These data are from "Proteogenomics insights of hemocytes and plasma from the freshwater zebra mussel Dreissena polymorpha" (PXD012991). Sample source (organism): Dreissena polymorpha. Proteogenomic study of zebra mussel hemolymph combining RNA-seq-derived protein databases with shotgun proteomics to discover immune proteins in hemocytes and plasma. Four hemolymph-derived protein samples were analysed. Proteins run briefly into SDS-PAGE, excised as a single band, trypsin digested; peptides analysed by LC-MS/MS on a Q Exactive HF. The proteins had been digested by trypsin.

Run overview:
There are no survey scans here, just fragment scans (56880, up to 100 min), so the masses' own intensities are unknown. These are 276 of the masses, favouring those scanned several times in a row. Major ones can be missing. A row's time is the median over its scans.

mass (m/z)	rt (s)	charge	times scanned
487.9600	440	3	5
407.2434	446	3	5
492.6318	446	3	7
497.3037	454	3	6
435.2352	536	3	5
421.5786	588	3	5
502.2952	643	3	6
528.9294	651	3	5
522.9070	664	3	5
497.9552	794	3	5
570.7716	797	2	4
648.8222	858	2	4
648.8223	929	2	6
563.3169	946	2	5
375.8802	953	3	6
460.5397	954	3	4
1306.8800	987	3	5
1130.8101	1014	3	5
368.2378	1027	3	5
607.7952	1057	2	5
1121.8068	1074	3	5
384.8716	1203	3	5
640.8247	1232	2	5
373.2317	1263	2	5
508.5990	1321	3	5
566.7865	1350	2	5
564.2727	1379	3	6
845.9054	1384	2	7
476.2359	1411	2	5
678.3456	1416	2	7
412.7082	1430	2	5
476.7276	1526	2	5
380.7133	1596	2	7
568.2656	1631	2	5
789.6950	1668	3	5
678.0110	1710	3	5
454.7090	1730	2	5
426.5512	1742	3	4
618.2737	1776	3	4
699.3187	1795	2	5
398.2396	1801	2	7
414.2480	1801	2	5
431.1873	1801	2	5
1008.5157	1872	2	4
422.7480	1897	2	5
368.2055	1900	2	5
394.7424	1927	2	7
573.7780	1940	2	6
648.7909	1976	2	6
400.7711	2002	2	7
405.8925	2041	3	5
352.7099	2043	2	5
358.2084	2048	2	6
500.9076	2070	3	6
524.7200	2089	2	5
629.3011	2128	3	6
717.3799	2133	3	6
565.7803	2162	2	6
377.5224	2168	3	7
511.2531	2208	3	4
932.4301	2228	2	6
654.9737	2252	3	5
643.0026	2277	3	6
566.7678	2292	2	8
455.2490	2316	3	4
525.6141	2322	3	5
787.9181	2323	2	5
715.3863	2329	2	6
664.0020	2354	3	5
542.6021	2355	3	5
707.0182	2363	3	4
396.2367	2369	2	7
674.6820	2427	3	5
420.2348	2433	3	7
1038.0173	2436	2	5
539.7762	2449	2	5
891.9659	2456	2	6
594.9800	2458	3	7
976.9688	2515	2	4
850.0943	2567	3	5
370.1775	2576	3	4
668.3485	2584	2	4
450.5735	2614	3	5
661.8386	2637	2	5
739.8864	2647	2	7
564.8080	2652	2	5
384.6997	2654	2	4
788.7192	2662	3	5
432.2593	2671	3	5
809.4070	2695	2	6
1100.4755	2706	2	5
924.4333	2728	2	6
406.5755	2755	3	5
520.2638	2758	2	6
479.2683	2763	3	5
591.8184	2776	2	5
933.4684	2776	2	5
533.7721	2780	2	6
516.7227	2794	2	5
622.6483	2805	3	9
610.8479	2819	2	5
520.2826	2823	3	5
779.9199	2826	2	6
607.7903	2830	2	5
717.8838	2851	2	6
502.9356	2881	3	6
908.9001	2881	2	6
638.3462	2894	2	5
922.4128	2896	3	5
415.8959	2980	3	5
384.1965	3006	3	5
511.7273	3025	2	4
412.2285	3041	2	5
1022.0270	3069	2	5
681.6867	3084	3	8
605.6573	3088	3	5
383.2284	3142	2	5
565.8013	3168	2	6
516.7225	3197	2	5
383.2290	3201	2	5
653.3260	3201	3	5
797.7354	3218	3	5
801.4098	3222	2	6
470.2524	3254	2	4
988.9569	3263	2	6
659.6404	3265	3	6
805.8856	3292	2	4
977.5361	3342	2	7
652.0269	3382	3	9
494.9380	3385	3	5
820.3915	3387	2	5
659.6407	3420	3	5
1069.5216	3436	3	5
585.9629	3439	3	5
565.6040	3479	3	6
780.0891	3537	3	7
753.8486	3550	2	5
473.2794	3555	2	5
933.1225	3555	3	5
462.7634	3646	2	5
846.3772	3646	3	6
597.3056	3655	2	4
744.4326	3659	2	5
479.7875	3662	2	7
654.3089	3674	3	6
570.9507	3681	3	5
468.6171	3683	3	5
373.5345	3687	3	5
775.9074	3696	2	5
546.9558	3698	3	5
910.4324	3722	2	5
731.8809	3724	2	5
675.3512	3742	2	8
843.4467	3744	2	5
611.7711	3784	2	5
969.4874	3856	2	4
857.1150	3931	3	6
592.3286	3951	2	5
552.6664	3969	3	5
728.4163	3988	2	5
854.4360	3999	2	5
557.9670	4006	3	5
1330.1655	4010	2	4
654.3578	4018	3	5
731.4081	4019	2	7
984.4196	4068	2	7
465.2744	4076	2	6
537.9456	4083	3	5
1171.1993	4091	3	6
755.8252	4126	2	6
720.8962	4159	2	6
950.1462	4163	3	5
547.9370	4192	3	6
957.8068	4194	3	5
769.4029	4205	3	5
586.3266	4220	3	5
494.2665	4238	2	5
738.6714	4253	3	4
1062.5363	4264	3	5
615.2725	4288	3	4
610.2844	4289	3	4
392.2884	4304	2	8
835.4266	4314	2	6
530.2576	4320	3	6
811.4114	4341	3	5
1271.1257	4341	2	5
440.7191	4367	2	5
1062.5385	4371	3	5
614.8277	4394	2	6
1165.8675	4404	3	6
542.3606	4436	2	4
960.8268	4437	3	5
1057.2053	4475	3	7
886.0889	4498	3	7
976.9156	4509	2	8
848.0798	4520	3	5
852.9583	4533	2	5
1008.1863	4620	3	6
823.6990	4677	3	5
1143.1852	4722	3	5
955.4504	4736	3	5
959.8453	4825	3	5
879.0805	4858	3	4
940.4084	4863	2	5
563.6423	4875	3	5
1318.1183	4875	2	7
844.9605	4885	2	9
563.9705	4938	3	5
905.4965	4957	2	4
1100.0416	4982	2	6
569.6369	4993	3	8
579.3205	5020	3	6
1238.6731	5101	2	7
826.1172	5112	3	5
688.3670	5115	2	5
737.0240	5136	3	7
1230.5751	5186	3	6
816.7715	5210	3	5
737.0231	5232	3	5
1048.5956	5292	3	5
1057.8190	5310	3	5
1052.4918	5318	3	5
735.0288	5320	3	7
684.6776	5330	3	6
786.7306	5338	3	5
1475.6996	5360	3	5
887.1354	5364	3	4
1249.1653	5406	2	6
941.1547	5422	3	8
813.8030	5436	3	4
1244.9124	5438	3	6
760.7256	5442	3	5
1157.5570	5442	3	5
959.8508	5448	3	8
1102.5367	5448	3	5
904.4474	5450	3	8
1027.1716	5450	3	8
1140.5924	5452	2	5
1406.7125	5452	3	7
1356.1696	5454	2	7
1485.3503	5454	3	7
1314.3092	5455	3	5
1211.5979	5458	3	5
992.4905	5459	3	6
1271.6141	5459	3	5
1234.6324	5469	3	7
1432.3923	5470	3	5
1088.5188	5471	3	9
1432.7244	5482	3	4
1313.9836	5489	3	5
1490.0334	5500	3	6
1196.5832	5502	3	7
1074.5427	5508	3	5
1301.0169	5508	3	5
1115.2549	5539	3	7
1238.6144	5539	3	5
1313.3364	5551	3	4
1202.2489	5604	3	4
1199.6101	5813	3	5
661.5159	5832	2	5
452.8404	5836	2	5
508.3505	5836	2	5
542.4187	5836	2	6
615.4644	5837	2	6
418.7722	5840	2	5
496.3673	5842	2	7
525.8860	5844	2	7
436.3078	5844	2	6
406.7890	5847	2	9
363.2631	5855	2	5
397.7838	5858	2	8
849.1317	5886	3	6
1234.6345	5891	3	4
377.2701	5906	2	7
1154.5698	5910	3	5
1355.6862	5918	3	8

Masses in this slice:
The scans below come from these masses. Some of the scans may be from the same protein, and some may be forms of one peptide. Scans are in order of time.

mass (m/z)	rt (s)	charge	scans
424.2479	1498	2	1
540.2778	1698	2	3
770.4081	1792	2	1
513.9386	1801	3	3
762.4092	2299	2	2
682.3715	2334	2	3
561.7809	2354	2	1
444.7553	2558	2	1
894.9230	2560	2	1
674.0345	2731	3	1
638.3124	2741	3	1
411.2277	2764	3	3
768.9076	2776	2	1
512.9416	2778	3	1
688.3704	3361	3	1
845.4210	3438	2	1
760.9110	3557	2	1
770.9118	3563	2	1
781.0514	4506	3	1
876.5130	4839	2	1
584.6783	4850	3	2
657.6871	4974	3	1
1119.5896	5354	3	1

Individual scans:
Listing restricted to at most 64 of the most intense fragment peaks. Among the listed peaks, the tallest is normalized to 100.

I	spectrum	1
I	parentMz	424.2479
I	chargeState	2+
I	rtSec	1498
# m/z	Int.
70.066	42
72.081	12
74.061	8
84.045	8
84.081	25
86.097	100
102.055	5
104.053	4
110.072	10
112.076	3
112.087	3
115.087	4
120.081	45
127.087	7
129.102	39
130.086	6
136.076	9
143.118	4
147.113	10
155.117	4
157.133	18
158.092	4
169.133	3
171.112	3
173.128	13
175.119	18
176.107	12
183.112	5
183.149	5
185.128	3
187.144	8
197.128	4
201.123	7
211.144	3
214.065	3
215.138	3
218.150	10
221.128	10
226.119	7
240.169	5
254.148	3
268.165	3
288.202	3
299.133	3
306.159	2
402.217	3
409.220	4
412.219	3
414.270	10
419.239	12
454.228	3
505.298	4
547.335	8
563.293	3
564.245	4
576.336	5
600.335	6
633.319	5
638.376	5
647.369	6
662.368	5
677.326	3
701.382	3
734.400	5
Proposed peptide: LSAASSIAK [confident, 99%]
Fragment annotation: 86.10: L/I immonium; 129.10: y1-H2O+; 84.08: K-NH3 immonium; 173.13: a2+; 147.11: y1+; 218.15: y2+; 201.12: b2+; 647.37: y7+; 130.09: y1-NH3+; 183.11: b2-H2O+; 734.40: y8+; 576.34: y6+; 505.30: y5+; 701.38: b8+; 254.15: b3-H2O+; 412.22: b5-H2O+

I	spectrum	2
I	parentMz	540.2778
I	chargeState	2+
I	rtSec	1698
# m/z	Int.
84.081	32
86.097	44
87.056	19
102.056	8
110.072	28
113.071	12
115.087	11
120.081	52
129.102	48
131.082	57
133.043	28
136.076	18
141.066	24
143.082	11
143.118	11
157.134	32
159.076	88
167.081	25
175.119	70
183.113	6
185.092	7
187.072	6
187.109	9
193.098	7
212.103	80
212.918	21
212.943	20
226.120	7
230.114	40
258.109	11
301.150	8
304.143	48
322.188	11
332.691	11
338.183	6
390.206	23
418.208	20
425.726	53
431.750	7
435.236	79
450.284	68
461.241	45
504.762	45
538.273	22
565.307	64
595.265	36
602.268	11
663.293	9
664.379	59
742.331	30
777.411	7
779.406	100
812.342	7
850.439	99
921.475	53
Proposed peptide: ASAADVDKFR [confident, 99%]
Fragment annotation: 779.41: y6+; 850.44: y7+; 159.08: b2+; 212.10: b3-H2O+; 175.12: y1+; 450.28: y3+; 565.31: y4+; 664.38: y5+; 131.08: a2+; 425.73: y7++; 921.48: y8+; 120.08: F immonium; 504.76: y9++; 461.24: y8++; 230.11: b3+; 84.08: K-NH3 immonium; 141.07: b2-H2O+; 390.21: y6++; 115.09: int AA-CO; 143.08: int AA; 332.69: y5++; 322.19: y2+; 258.11: int AAD; 301.15: b4+; 187.07: int AD
Likely interfering peptide: RM(+15.99)PSNC(+57.02)NFC(+57.02)PYR (3+, m/z 539.90): 304.14: b2+; 338.18: y2+; 435.24: y3+; 595.27: y4+; 602.27: b5+; 742.33: y5+

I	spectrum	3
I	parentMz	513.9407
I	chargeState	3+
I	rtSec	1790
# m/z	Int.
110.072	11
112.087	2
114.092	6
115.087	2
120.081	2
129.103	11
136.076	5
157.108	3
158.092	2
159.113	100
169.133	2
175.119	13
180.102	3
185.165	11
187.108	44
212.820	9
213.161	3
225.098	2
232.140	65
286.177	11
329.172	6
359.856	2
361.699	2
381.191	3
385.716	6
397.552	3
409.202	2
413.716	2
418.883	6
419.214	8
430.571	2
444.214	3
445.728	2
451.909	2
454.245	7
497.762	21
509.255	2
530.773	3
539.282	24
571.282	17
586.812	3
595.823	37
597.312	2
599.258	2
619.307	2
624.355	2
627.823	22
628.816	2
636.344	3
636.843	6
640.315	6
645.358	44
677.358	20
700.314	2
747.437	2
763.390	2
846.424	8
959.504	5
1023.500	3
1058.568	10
Proposed peptide: SVVLM(+15.99)SHLGRPDGR [confident, 99%]
Fragment annotation: 159.11: a2+; 232.14: y2+; 187.11: b2+; 645.36: y12-CH4SO++; 595.82: y11-CH4SO++; 539.28: y10-CH4SO++; 627.82: y11++; 497.76: y9++; 677.36: y12++; 571.28: y10++; 175.12: y1+; 185.17: int VL-CO; 286.18: b3+; 110.07: H immonium; 419.21: y11+++ iso1; 454.25: y8++; 385.72: y7++; 418.88: y11+++; 329.17: y6++; 640.32: y6-NH3+; 213.16: int VL; 444.21: y4+; 157.11: y1-H2O+; 445.73: y8-NH3++; 112.09: R-NH3 immonium; 619.31: y11-NH3++; 451.91: y12+++; 158.09: y1-NH3+; 225.10: int SH

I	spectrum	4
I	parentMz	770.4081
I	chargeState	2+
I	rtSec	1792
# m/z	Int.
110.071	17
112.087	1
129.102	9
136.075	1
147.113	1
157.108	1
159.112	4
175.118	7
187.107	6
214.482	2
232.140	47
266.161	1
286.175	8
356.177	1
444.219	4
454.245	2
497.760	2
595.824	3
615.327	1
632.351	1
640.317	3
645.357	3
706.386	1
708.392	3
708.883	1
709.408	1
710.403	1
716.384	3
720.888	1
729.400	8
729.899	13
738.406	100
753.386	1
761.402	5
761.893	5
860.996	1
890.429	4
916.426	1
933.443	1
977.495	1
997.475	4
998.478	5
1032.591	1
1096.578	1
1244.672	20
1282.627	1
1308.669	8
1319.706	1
Same neutral mass as scan 3, at another charge and at about the same time. Recurring here: that scan's b2+, b3+, y1+, y2+, y4+, y8++ and y9++.
Proposed peptide: SVVLM(+15.99)SHLGRPDGR [confident, 99%]
Fragment annotation: 738.41: parent-CH4SO++; 232.14: y2+; 1244.67: b12-CH4SO+; 110.07: H immonium; 1308.67: b12+; 286.18: b3+; 175.12: y1+; 187.11: b2+; 761.89: parent-NH3++; 761.40: parent-H2O++; 444.22: y4+; 159.11: a2+; 640.32: y6-NH3+; 454.25: y8++; 497.76: y9++; 1032.59: b10-CH4SO+; 112.09: R-NH3 immonium; 157.11: y1-H2O+; 706.39: b7-CH4SO+; 977.50: y9-NH3+

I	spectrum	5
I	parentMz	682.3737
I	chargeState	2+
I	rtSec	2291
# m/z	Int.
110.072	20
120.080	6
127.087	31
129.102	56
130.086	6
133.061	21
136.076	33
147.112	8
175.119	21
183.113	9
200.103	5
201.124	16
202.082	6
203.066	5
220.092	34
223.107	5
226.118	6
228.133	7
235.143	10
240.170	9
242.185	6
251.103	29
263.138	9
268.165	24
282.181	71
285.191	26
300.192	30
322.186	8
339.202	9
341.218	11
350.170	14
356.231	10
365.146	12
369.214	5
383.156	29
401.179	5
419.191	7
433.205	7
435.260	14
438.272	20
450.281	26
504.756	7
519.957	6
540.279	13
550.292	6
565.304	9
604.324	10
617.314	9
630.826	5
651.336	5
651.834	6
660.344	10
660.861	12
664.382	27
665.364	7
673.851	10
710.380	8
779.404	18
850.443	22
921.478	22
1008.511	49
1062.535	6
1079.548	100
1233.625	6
Proposed peptide: IK(+43.01)ASAADVDKFR [possible, 45%] or (+43.01)-IKASAADVDKFR [unlikely, 35%] or other [unlikely, 20%]
Too few site-determining ions to place the modification firmly.
Fragment annotation (top candidate): 1079.55: y10+; 1008.51: y9+; 664.38: y5+; 450.28: y3+; 285.19: b2+; 268.17: b2-NH3+; 850.44: y7+; 921.48: y8+; 175.12: y1+; 779.40: y6+; 540.28: y10++; 356.23: b3+; 673.85: parent-NH3++; 617.31: y11-NH3++; 339.20: b3-NH3+; 565.30: y4+; 322.19: y2+; 504.76: y9++; 1233.63: y11-NH3+; 1062.54: y10-NH3+; 120.08: F immonium

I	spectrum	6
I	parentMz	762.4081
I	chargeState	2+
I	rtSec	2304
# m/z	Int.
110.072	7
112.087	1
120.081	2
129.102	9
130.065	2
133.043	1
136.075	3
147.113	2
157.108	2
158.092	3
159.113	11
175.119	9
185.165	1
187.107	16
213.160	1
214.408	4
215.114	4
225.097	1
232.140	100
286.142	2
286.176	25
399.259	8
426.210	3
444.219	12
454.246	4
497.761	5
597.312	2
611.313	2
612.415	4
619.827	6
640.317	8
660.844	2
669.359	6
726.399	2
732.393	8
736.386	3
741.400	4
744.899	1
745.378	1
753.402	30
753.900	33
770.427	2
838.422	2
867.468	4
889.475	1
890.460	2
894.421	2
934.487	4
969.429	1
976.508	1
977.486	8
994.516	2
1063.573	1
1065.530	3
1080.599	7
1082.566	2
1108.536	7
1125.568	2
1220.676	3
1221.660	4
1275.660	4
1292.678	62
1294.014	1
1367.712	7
Against scan 3, the neutral mass is about 16.00 Da lighter. Shared peaks include that scan's b2+, b3+, y1+, y2+, y4+, y8++ and y9++. Moved by the same mass, divided by the ion's charge: scan 3's y11++ to 619.83, y12++ to 669.36.
Proposed peptide: SVVLMSHLGRPDGR [confident, 99%]
Fragment annotation: 232.14: y2+; 1292.68: b12+; 753.90: parent-NH3++; 753.40: parent-H2O++; 286.18: b3+; 187.11: b2+; 444.22: y4+; 159.11: a2+; 175.12: y1+; 977.49: y9-NH3+; 399.26: b4+; 640.32: y6-NH3+; 1108.54: y10-NH3+; 1080.60: b10+; 110.07: H immonium; 619.83: y11++; 669.36: y12++; 497.76: y9++; 1275.66: b12-NH3+; 867.47: b8+; 215.11: y2-NH3+; 454.25: y8++; 736.39: b7-H2O+; 158.09: y1-NH3+; 426.21: y4-H2O+; 660.84: y12-NH3++; 890.46: y8-NH3+; 994.52: y9+; 611.31: y11-NH3++; 157.11: y1-H2O+; 770.43: y7+; 112.09: R-NH3 immonium; 889.48: y8-H2O+; 976.51: y9-H2O+; 185.17: int VL-CO; 213.16: int VL; 1063.57: b10-NH3+; 225.10: int SH

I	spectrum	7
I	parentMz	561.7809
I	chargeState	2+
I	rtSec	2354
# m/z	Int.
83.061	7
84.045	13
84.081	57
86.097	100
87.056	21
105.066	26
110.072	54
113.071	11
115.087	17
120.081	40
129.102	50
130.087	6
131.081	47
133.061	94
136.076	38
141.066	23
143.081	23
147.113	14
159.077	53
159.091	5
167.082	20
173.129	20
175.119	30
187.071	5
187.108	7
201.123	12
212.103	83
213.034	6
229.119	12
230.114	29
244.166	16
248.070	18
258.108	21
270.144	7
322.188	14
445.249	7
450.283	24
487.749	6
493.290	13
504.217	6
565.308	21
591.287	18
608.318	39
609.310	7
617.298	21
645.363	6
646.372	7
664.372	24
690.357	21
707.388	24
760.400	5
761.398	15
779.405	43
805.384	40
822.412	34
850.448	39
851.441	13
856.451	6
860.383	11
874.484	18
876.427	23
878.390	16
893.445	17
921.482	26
Relative to scan 2, this peptide measures about 43.01 Da heavier. The peaks in common include scan 2's b2+, b3+, y1+ and y2+. Shifted by that mass: that scan's y3+ to 493.29, y4+ to 608.32, y5+ to 707.39, y6+ to 822.41, y7+ to 893.45.
Proposed peptide: ASAADVDK(+43.01)FR [probable, 90%]
Fragment annotation: 212.10: b3-H2O+; 159.08: b2+; 131.08: a2+; 120.08: F immonium; 805.38: y6-NH3+; 608.32: y4+; 822.41: y6+; 175.12: y1+; 230.11: b3+; 707.39: y5+; 141.07: b2-H2O+; 876.43: y7-NH3+; 258.11: int AAD; 690.36: y5-NH3+; 591.29: y4-NH3+; 893.45: y7+; 322.19: y2+; 493.29: y3+

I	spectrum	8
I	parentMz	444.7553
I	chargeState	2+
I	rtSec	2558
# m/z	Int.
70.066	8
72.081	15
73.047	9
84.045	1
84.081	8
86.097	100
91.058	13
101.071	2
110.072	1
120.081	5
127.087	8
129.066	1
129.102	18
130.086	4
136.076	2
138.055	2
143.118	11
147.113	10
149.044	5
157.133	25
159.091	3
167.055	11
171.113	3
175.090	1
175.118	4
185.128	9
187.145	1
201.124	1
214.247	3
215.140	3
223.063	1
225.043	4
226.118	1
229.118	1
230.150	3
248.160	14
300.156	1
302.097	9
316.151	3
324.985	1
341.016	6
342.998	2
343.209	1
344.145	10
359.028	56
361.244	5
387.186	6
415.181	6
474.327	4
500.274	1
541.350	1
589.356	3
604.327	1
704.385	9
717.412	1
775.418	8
Proposed peptide: LADDLITK [confident, 99%]
Fragment annotation: 86.10: L/I immonium; 157.13: a2+; 129.10: y1-H2O+; 248.16: y2+; 344.15: int DDL; 147.11: y1+; 185.13: b2+; 704.39: y6+; 302.10: int ADD; 84.08: K-NH3 immonium; 775.42: y7+; 415.18: b4+; 387.19: a4+; 361.24: y3+; 474.33: y4+; 130.09: y1-NH3+; 230.15: y2-H2O+; 215.14: int IT; 589.36: y5+; 201.12: int DL-CO; 229.12: int DL; 187.15: int IT-CO; 300.16: b3+

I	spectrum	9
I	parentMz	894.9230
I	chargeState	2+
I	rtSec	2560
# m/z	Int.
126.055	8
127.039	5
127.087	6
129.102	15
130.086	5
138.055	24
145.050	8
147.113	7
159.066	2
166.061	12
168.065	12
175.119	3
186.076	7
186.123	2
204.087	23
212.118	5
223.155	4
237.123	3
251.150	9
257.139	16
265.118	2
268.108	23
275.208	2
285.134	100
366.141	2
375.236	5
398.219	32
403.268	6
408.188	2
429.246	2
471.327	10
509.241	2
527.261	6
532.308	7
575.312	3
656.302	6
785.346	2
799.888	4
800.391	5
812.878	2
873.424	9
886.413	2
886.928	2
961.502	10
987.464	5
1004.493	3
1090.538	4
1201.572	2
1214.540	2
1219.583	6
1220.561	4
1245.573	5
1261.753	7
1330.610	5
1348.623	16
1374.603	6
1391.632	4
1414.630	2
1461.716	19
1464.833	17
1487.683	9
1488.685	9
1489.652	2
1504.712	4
Proposed peptide: FHLEEEGSGLDEAGK(+43.01)K [possible, 40%] or other [possible, 60%]
Fragment annotation: 285.13: b2+; 398.22: b3+; 257.14: a2+; 129.10: y1-H2O+; 251.15: int HL; 1488.69: y14-NH3+ iso1; 1487.68: y14-NH3+; 147.11: y1+; 1374.60: y13-NH3+; 527.26: b4+; 656.30: b5+; 987.46: y10-NH3+; 130.09: y1-NH3+; 375.24: y3+; 223.16: int HL-CO; 1391.63: y13+; 1504.71: y14+; 1004.49: y10+; 575.31: y5+; 886.41: parent-NH3++; 785.35: b6+; 1214.54: b11+; 429.25: y4-NH3+

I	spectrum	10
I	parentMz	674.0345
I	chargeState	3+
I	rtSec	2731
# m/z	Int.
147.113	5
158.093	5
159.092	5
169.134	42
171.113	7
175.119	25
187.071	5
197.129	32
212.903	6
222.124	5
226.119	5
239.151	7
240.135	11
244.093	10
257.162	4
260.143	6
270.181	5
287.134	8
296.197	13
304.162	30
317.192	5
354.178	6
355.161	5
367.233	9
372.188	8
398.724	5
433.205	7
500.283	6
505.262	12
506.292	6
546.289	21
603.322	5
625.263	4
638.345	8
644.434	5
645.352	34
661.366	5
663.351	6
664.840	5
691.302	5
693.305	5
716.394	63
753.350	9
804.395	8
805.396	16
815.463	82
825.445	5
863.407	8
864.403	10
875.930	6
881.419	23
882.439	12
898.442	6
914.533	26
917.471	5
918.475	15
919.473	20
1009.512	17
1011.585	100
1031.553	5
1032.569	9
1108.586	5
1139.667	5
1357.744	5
Proposed peptide: KQDKYSMKPVVAVLEER [confident, 99%]
Fragment annotation: 1011.59: y9+; 815.46: y7+; 716.39: y6+; 169.13: int PV-CO; 645.35: y5+; 197.13: int PV; 304.16: y2+; 914.53: y8+; 175.12: y1+; 881.42: b7+; 546.29: y4+; 1009.51: b8+; 296.20: int PVV; 505.26: b8++; 240.14: b2-NH3+; 244.09: int QD; 367.23: int PVVA; 863.41: b7-H2O+; 372.19: b3+; 287.13: y2-NH3+; 433.21: y3+; 171.11: int VA; 239.15: b2-H2O+; 500.28: b4+; 354.18: b3-H2O+; 260.14: int MK; 506.29: y9++; 663.35: b5+; 603.32: b10++; 1357.74: y12+; 355.16: b3-NH3+; 158.09: y1-NH3+; 270.18: int VVA; 257.16: b2+

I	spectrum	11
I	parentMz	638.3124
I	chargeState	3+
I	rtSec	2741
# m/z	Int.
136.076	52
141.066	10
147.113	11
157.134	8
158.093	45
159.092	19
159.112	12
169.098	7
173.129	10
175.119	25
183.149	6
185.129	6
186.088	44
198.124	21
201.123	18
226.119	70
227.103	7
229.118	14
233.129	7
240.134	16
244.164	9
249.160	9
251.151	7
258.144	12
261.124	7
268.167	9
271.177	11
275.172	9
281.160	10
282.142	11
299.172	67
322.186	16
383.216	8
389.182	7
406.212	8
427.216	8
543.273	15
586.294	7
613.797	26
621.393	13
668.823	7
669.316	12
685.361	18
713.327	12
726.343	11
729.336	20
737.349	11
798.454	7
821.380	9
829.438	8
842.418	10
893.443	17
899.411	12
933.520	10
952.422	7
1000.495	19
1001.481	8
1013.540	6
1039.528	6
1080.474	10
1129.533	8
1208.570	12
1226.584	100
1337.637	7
Proposed peptide: NALYPQPEGTLGEHMQK [confident, 99%]
Fragment annotation: 1226.58: y11+; 226.12: int PQ; 299.17: b3+; 136.08: Y immonium; 158.09: a2+; 186.09: b2+; 613.80: y11++; 198.12: int PQ-CO; 729.34: y6+; 1000.50: y9+; 543.27: y4+; 669.32: y12-NH3++; 258.14: y2-NH3+; 1208.57: y11-H2O+; 147.11: y1+; 282.14: b3-NH3+; 271.18: a3+; 281.16: b3-H2O+; 842.42: y7+; 275.17: y2+; 406.21: y3+; 1129.53: y10+; 157.13: int AL-CO; 668.82: y12-H2O++; 227.10: int PE; 261.12: int YP; 389.18: y3-NH3+; 233.13: int YP-CO; 185.13: int AL

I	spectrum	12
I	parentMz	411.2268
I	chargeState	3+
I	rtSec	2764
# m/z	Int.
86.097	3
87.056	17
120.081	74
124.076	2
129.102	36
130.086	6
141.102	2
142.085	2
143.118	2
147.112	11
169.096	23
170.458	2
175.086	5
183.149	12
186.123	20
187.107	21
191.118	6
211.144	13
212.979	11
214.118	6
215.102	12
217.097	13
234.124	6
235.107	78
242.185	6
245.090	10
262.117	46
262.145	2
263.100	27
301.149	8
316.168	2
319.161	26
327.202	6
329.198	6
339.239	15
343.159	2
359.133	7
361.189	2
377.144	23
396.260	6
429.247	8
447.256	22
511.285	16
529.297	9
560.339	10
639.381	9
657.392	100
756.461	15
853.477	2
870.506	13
Proposed peptide: VDFNVPLKGDK [confident, 99%]
Fragment annotation: 657.39: y6+; 235.11: int DF-CO; 120.08: F immonium; 262.12: int FN; 129.10: y1-H2O+; 263.10: int DF; 319.16: y3+; 377.14: int DFN; 447.26: y4+; 187.11: a2+; 186.12: int KG; 87.06: N immonium; 511.29: int PLKGD; 339.24: int PLK; 756.46: y7+; 211.14: int PL; 870.51: y8+; 215.10: b2+; 183.15: int PL-CO; 147.11: y1+; 560.34: y5+; 639.38: y6-H2O+; 301.15: y3-H2O+; 429.25: y4-H2O+; 130.09: y1-NH3+; 242.19: int LK; 234.12: int FN-CO; 329.20: y6++; 396.26: int PLKG; 214.12: int NV; 86.10: L/I immonium; 853.48: y8-NH3+; 361.19: int FNV

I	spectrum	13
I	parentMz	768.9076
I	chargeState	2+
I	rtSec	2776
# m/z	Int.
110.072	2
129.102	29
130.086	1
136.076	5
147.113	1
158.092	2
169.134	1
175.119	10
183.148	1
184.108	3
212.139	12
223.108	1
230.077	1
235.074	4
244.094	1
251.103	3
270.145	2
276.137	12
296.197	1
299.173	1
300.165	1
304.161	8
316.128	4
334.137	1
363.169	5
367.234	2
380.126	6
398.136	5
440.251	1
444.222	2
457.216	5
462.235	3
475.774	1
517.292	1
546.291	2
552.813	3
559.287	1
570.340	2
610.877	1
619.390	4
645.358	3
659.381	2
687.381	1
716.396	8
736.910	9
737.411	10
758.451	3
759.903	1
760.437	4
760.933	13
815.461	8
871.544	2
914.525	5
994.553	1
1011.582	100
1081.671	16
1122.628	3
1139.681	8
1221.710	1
Relative to scan 10, this peptide measures about 483.28 Da lighter. The peaks in common include that scan's y1+, y2+, y4+, y5+, y6+, y7+, y8+ and y9+. Shifted by that mass: that scan's b7+ to 398.14 (b3+ here).
Proposed peptide: YSM(+15.99)KPVVAVLEER [confident, 99%]
Fragment annotation: 1011.58: y9+; 276.14: int M(+15.99)K; 737.41: parent-CH4SO++ iso1; 175.12: y1+; 736.91: parent-CH4SO++; 716.40: y6+; 1139.68: y10+; 304.16: y2+; 815.46: y7+; 380.13: b3-H2O+; 914.53: y8+; 398.14: b3+; 136.08: Y immonium; 363.17: int SM(+15.99)K; 235.07: int SM(+15.99); 552.81: b10++; 462.24: b4-CH4SO+; 251.10: b2+; 645.36: y5+; 546.29: y4+; 570.34: y10++; 367.23: int PVVA; 158.09: y1-NH3+; 223.11: a2+; 994.55: y9-NH3+; 334.14: b3-CH4SO+; 759.90: parent-H2O++; 559.29: b5-CH4SO+; 296.20: int PVV; 687.38: y12++

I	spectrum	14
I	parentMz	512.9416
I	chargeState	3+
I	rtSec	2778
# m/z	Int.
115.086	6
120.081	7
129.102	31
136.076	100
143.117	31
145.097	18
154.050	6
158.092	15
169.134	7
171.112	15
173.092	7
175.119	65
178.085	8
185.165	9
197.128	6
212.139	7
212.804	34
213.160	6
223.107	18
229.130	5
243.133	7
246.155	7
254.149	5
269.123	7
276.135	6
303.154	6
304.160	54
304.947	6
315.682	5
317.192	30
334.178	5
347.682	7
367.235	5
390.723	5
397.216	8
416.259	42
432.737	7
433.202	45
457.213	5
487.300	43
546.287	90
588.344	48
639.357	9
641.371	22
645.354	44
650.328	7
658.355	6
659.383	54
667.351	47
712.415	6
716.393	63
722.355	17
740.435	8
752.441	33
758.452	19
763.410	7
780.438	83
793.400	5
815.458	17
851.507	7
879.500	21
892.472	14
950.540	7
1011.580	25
The same neutral mass as scan 13, at another charge and at about the same time. Shared peaks include that scan's y1+, y2+, y4+, y5+, y6+, y7+ and y9+.
Proposed peptide: YSM(+15.99)KPVVAVLEER [confident, 99%]
Fragment annotation: 136.08: Y immonium; 546.29: y4+; 175.12: y1+; 716.39: y6+; 304.16: y2+; 433.20: y3+; 645.35: y5+; 143.12: int VA-CO; 1011.58: y9+; 223.11: a2+; 722.36: b6+; 815.46: y7+; 171.11: int VA; 158.09: y1-NH3+; 185.17: int VL-CO; 243.13: int LE; 169.13: int PV-CO; 197.13: int PV; 276.14: int M(+15.99)K; 658.36: b6-CH4SO+; 213.16: int VL; 367.24: int PVVA
Likely interfering peptide: NGERPILVATAVAAR (3+, m/z 513.30): 246.16: y2+; 317.19: y3+; 416.26: y4+; 457.21: b4+; 487.30: y5+; 588.34: y6+; 659.38: y7+; 667.35: b6+; 758.45: y8+; 780.44: b7+; 879.50: b8+; 950.54: b9+

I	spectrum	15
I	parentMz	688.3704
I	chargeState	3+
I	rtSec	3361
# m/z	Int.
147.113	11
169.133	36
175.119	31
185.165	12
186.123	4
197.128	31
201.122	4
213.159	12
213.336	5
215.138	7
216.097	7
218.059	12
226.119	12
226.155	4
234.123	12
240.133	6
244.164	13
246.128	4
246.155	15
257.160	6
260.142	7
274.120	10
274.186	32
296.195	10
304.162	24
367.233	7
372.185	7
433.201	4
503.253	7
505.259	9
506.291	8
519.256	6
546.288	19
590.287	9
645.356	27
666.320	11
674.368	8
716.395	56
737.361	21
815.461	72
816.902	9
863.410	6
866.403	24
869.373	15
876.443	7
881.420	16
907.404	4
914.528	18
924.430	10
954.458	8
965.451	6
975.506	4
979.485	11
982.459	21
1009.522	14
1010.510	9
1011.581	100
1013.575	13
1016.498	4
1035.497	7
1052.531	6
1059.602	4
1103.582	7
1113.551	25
Compared with scan 10, the neutral mass is about 43.01 Da heavier. Shared peaks include scan 10's y3+, y4+, y5+, y6+, y7+, y8+, y9+ and y9++. Shifted by that mass: that scan's b8+ to 1052.53.
Proposed peptide: KQDKYSMK(+43.01)PVVAVLEER [probable, 90%]
Fragment annotation: 1011.58: y9+; 815.46: y7+; 716.40: y6+; 169.13: int PV-CO; 175.12: y1+; 197.13: int PV; 645.36: y5+; 304.16: y2+; 546.29: y4+; 914.53: y8+; 881.42: b7+; 185.17: int VL-CO; 213.16: int VL; 296.20: int PVV; 506.29: y9++; 372.19: b3+; 367.23: int PVVA; 1035.50: b8-NH3+; 240.13: b2-NH3+; 1052.53: b8+; 863.41: b7-H2O+; 257.16: b2+; 433.20: y3+

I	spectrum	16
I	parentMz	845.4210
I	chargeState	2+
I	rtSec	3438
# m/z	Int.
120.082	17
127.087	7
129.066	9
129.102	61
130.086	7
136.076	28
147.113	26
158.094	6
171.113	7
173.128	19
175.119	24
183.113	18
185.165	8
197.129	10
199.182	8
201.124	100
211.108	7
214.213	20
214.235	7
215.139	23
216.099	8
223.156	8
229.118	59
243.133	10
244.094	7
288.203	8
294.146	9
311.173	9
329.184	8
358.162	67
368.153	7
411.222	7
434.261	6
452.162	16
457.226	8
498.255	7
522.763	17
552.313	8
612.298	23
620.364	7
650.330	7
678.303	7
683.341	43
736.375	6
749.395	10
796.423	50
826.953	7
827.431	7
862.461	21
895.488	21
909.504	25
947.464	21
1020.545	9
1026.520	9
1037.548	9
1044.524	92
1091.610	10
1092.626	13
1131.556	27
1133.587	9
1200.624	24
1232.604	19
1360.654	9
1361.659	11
Proposed peptide: DIEVTSPPDDSVSSLK at M+1 [confident, 99%]
Fragment annotation: 201.12: a2+; 1044.52: y10+; 358.16: b3+; 129.10: y1-H2O+; 229.12: b2+; 1131.56: y11+; 147.11: y1+; 215.14: int IE-CO; 947.46: y9+; 1232.60: y12+; 522.76: y10++; 243.13: int IE; 1026.52: y10-H2O+; 457.23: b4+; 211.11: b2-H2O+; 130.09: y1-NH3+; 620.36: y6+; 434.26: y4+

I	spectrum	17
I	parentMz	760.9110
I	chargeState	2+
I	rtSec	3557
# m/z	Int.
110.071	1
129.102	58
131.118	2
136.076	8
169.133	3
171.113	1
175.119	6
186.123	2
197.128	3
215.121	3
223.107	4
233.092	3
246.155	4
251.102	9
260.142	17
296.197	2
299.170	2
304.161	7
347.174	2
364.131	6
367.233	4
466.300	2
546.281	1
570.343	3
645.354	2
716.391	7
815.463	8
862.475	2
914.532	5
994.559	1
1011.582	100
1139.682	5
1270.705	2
Compared with scan 13, this peptide measures about 15.99 Da lighter. Recurring here: scan 13's y4+, y5+, y6+, y7+, y8+, y9+, y10+ and y10++.
Proposed peptide: YSMKPVVAVLEER [confident, 99%]
Fragment annotation: 1011.58: y9+; 260.14: int MK; 251.10: b2+; 136.08: Y immonium; 815.46: y7+; 304.16: y2+; 716.39: y6+; 175.12: y1+; 364.13: b3-H2O+; 1139.68: y10+; 914.53: y8+; 367.23: int PVVA; 223.11: a2+; 570.34: y10++; 233.09: b2-H2O+; 197.13: int PV; 169.13: int PV-CO; 645.35: y5+; 296.20: int PVV; 347.17: int SMK; 1270.71: y11+; 466.30: int PVVAV; 546.28: y4+; 994.56: y9-NH3+; 171.11: int VA

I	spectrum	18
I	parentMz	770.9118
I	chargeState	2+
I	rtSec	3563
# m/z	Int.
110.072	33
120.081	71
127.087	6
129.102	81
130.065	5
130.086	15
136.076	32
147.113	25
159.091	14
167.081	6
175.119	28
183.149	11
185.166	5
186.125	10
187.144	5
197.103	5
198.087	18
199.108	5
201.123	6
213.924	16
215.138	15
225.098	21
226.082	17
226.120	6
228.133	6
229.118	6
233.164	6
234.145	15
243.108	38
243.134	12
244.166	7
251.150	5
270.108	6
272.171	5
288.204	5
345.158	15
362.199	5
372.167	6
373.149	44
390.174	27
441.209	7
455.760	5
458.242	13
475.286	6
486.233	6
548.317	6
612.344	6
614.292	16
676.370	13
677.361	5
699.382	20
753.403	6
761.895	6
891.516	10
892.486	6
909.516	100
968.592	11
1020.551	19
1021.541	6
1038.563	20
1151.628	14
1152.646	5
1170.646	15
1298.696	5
Proposed peptide: QNFLEPLSHLQSK [confident, 99%]
Fragment annotation: 909.52: y8+; 129.10: y1-H2O+; 120.08: F immonium; 373.15: b3-NH3+; 243.11: b2+; 110.07: H immonium; 390.17: b3+; 147.11: y1+; 225.10: b2-H2O+; 1038.56: y9+; 699.38: y6+; 1020.55: y9-H2O+; 226.08: b2-NH3+; 614.29: b5-H2O+; 215.14: int LE-CO; 130.09: y1-NH3+; 234.15: y2+; 1151.63: y10+; 243.13: int LE; 891.52: y8-H2O+; 548.32: int PLSHL; 612.34: y5+; 1021.54: y9-NH3+; 761.90: parent-H2O++; 372.17: b3-H2O+; 201.12: int LS; 892.49: y8-NH3+; 475.29: y4+; 486.23: b4-NH3+; 1298.70: y11+; 362.20: y3+; 251.15: int HL

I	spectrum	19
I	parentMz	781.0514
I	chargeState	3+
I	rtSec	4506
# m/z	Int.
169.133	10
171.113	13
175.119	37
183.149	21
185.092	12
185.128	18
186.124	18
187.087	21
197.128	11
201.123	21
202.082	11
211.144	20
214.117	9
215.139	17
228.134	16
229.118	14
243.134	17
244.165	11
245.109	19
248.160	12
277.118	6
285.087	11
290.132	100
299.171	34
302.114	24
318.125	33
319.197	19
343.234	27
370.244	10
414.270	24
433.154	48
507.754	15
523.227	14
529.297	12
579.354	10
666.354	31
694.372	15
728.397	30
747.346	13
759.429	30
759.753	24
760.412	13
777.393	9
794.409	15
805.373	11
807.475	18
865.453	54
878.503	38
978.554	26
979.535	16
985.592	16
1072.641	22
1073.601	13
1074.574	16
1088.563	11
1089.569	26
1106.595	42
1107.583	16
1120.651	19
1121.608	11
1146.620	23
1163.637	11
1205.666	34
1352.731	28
Proposed peptide: MWDLNSNQFVQIAQHDAPVK [confident, 99%]
Fragment annotation: 290.13: a2+; 865.45: y8+; 433.15: b3+; 1106.60: y10+; 1205.67: y11+; 318.13: b2+; 666.35: y6+; 1352.73: y12+; 343.23: y3+; 1089.57: y10-NH3+; 414.27: y4+; 794.41: y7+; 529.30: y5+; 777.39: y7-NH3+

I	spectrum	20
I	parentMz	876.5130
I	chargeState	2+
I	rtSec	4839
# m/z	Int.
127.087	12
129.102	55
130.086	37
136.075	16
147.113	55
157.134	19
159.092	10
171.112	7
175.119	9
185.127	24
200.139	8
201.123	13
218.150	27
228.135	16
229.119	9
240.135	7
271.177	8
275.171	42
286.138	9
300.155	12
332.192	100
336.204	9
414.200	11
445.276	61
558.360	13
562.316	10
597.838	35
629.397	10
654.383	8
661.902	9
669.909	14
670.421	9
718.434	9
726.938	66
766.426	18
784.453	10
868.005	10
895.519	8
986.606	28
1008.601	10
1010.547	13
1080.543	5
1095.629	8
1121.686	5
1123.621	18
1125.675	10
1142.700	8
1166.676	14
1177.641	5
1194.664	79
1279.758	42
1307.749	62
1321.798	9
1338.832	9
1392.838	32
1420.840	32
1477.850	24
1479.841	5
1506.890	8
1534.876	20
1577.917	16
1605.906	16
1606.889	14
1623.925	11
Proposed peptide: ALDNPVRPFLAILGGAK [confident, 99%]
Fragment annotation: 332.19: y4+; 1194.66: b11+; 726.94: y14++; 1307.75: b12+; 445.28: y5+; 129.10: y1-H2O+; 147.11: y1+; 275.17: y3+; 1279.76: a12+; 130.09: y1-NH3+; 597.84: b11++; 1420.84: b13+; 1392.84: a13+; 986.61: y10+; 218.15: y2+; 1477.85: b14+; 185.13: b2+; 1534.88: b15+; 157.13: a2+; 766.43: b7+; 1123.62: b10+; 1605.91: b16+; 1577.92: a16+; 228.14: int LGG; 669.91: y13++; 1010.55: b9+; 201.12: y2-NH3+; 558.36: y6+; 300.16: b3+; 414.20: b4+; 562.32: b10++; 629.40: y7+; 1125.68: y11-NH3+; 868.01: parent-NH3++; 784.45: y15++; 1338.83: y13+; 718.43: y14-NH3++; 229.12: int LD; 1321.80: y13-NH3+; 654.38: b12++; 1095.63: a10+; 200.14: y2-H2O+; 1142.70: y11+; 171.11: int LG; 1177.64: b11-NH3+

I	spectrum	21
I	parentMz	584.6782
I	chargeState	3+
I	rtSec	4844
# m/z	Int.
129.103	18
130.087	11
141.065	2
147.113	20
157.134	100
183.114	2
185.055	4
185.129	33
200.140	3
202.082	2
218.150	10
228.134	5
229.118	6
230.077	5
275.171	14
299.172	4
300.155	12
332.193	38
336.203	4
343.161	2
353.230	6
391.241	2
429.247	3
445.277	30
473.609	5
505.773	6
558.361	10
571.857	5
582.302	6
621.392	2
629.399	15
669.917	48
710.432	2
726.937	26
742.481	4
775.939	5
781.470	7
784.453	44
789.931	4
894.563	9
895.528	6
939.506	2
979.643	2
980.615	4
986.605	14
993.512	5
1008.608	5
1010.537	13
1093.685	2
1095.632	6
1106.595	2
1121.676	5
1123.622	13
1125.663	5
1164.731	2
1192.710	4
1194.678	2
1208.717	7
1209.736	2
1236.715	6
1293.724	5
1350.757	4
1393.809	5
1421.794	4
Same neutral mass as scan 20, at another charge and at about the same time. Recurring here: scan 20's y4+, y5+, y6+, y7+, y10+, y13++, y14++ and y15++.
Proposed peptide: ALDNPVRPFLAILGGAK [confident, 99%]
Fragment annotation: 157.13: a2+; 669.92: y13++; 784.45: y15++; 332.19: y4+; 185.13: b2+; 445.28: y5+; 726.94: y14++; 147.11: y1+; 129.10: y1-H2O+; 629.40: y7+; 986.61: y10+; 275.17: y3+; 1123.62: b10+; 1010.54: b9+; 300.16: b3+; 130.09: y1-NH3+; 218.15: y2+; 558.36: y6+; 505.77: b9++; 353.23: int PVR; 1095.63: a10+; 229.12: int LD; 228.13: int LGG; 993.51: b9-NH3+; 230.08: int DN; 571.86: y11++; 775.94: y15-NH3++; 742.48: y8+; 299.17: int LGGA; 200.14: y2-H2O+; 429.25: int PFLA; 343.16: int LDN; 202.08: int DN-CO; 1106.60: b10-NH3+; 621.39: y12++; 710.43: int PVRPFL

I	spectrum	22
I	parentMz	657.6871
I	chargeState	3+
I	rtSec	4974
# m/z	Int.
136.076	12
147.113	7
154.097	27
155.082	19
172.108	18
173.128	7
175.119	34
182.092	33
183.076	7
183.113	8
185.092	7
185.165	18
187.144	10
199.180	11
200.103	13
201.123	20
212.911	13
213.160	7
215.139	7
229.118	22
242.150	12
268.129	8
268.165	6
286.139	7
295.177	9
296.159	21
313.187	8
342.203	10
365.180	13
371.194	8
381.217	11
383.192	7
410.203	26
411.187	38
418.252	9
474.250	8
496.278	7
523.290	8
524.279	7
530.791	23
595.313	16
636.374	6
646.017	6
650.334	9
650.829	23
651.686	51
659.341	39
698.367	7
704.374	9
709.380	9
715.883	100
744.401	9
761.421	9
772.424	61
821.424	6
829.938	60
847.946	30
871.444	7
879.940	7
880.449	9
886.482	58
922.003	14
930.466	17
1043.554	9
Proposed peptide: QALDILQELGETLESRR [confident, 99%]
Fragment annotation: 715.88: y12++; 772.42: y13++; 829.94: y14++; 886.48: y15++; 651.69: parent-H2O+++; 659.34: y11++; 411.19: b4-NH3+; 175.12: y1+; 182.09: b2-H2O+; 410.20: b4-H2O+; 650.83: y11-NH3++; 530.79: y9++; 229.12: int LD; 296.16: b3-NH3+; 201.12: int LD-CO; 172.11: a2+; 930.47: y8-NH3+; 595.31: y10++; 922.00: y16++; 200.10: b2+; 242.15: int LQ; 381.22: y6++; 187.14: int TL-CO; 342.20: int LDI; 650.33: y11-H2O++; 761.42: y6+; 744.40: y6-NH3+; 295.18: b3-H2O+; 1043.55: y9-NH3+; 418.25: y3+; 371.19: int LQE; 474.25: y8++; 523.29: b5-H2O+; 313.19: b3+; 215.14: int TL; 183.08: b2-NH3+; 821.42: y14-NH3++; 636.37: b6-H2O+

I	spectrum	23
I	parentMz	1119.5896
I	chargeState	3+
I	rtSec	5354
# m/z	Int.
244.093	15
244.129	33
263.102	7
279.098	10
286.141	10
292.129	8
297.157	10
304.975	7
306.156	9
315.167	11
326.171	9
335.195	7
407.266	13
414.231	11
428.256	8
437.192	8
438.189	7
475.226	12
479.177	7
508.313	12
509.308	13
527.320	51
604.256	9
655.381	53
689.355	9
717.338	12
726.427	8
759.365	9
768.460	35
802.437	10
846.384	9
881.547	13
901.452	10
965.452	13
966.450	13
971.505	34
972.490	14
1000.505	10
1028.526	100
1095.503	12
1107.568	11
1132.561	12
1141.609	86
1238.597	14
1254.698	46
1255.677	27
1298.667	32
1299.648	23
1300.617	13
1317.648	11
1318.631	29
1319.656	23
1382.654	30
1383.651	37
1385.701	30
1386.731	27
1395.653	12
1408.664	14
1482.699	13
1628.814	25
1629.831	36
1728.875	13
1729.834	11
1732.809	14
Proposed peptide: VADKIQLIENMLDKVNEM(+15.99)IIGGGMAFTFLK at M+2 [possible, 40%] or VADKIQLIENM(+15.99)LDKVNEMIIGGGMAFTFLK at M+2 [possible, 40%] or VADKIQLIENM(+15.99)LDKVN(+0.98)EMIIGGGMAFTFLK at M+1 [unlikely, 5%]
Fragment annotation (top candidate): 1028.53: y10+; 1141.61: y11+; 655.38: b6+; 527.32: b5+; 1254.70: y12+; 768.46: b7+; 971.51: y9+; 244.13: int DK; 1255.68: b11+; 244.09: int EN; 407.27: y3+; 509.31: b5-H2O+; 881.55: b8+; 508.31: y4+; 414.23: b4+; 315.17: int ADK; 1107.57: b19++; 286.14: b3+; 726.43: y6+

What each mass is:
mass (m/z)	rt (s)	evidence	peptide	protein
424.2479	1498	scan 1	LSAASSIAK	Uncharacterized protein (A0A9D4KBR0)
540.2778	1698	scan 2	ASAADVDKFR	Phosphoglycerate kinase (A0A9D4H9A4)
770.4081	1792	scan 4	SVVLM(+15.99)SHLGRPDGR	Phosphoglycerate kinase (A0A9D4H9A4)
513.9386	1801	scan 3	SVVLM(+15.99)SHLGRPDGR	Phosphoglycerate kinase (A0A9D4H9A4)
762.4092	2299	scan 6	SVVLMSHLGRPDGR	Phosphoglycerate kinase (A0A9D4H9A4)
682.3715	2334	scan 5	IK(+43.01)ASAADVDKFR (site uncertain)	Phosphoglycerate kinase (A0A9D4H9A4)
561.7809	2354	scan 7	ASAADVDK(+43.01)FR	Phosphoglycerate kinase (A0A9D4H9A4)
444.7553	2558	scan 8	LADDLITK	Uncharacterized protein (A0A9D4KBR0)
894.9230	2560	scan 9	FHLEEEGSGLDEAGK(+43.01)K (only a guess)	Phosphoglycerate kinase (A0A9D4H9A4), if the peptide is right
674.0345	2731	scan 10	KQDKYSMKPVVAVLEER	Phosphoglycerate kinase (A0A9D4H9A4)
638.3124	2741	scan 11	NALYPQPEGTLGEHMQK	Uncharacterized protein (A0A9D4KBR0)
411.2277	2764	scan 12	VDFNVPLKGDK	Phosphoglycerate kinase (A0A9D4H9A4)
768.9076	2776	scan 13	YSM(+15.99)KPVVAVLEER	Phosphoglycerate kinase (A0A9D4H9A4)
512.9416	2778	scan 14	YSM(+15.99)KPVVAVLEER	Phosphoglycerate kinase (A0A9D4H9A4)
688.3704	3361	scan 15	KQDKYSMK(+43.01)PVVAVLEER	Phosphoglycerate kinase (A0A9D4H9A4)
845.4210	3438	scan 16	DIEVTSPPDDSVSSLK at M+1	mRNA export factor (A0A9D4CSB4)
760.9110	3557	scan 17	YSMKPVVAVLEER	Phosphoglycerate kinase (A0A9D4H9A4)
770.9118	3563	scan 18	QNFLEPLSHLQSK	Uncharacterized protein (A0A9D4KBR0)
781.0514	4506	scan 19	MWDLNSNQFVQIAQHDAPVK	mRNA export factor (A0A9D4CSB4)
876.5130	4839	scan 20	ALDNPVRPFLAILGGAK	Phosphoglycerate kinase (A0A9D4H9A4)
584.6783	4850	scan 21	ALDNPVRPFLAILGGAK	Phosphoglycerate kinase (A0A9D4H9A4)
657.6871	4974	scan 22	QALDILQELGETLESRR	Uncharacterized protein (A0A9D4KBR0)
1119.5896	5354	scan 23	VADKIQLIENMLDKVNEM(+15.99)IIGGGMAFTFLK at M+2 (modification uncertain)	Phosphoglycerate kinase (A0A9D4H9A4)

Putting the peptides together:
- Scans 1, 8, 11, 18 and 22: 5 peptides of Uncharacterized protein (DPMN_109812, A0A9D4KBR0). These scans cover residues 46-53, 68-76, 83-99, 137-149 and 237-253 of its 365 residues.
- Scans 2, 3, 4, 5, 6, 7, 10, 12, 13, 14, 15, 17, 20, 21 and 23: 8 peptides of Phosphoglycerate kinase (DPMN_103136, A0A9D4H9A4). These scans cover residues 22-32, 56-86, 138-149 and 198-244 of its 415 residues. Scan 9 may belong here too.
- Scans 16 and 19: 2 peptides of mRNA export factor (DPMN_056770, A0A9D4CSB4). These scans cover residues 34-49 and 116-135 of its 372 residues.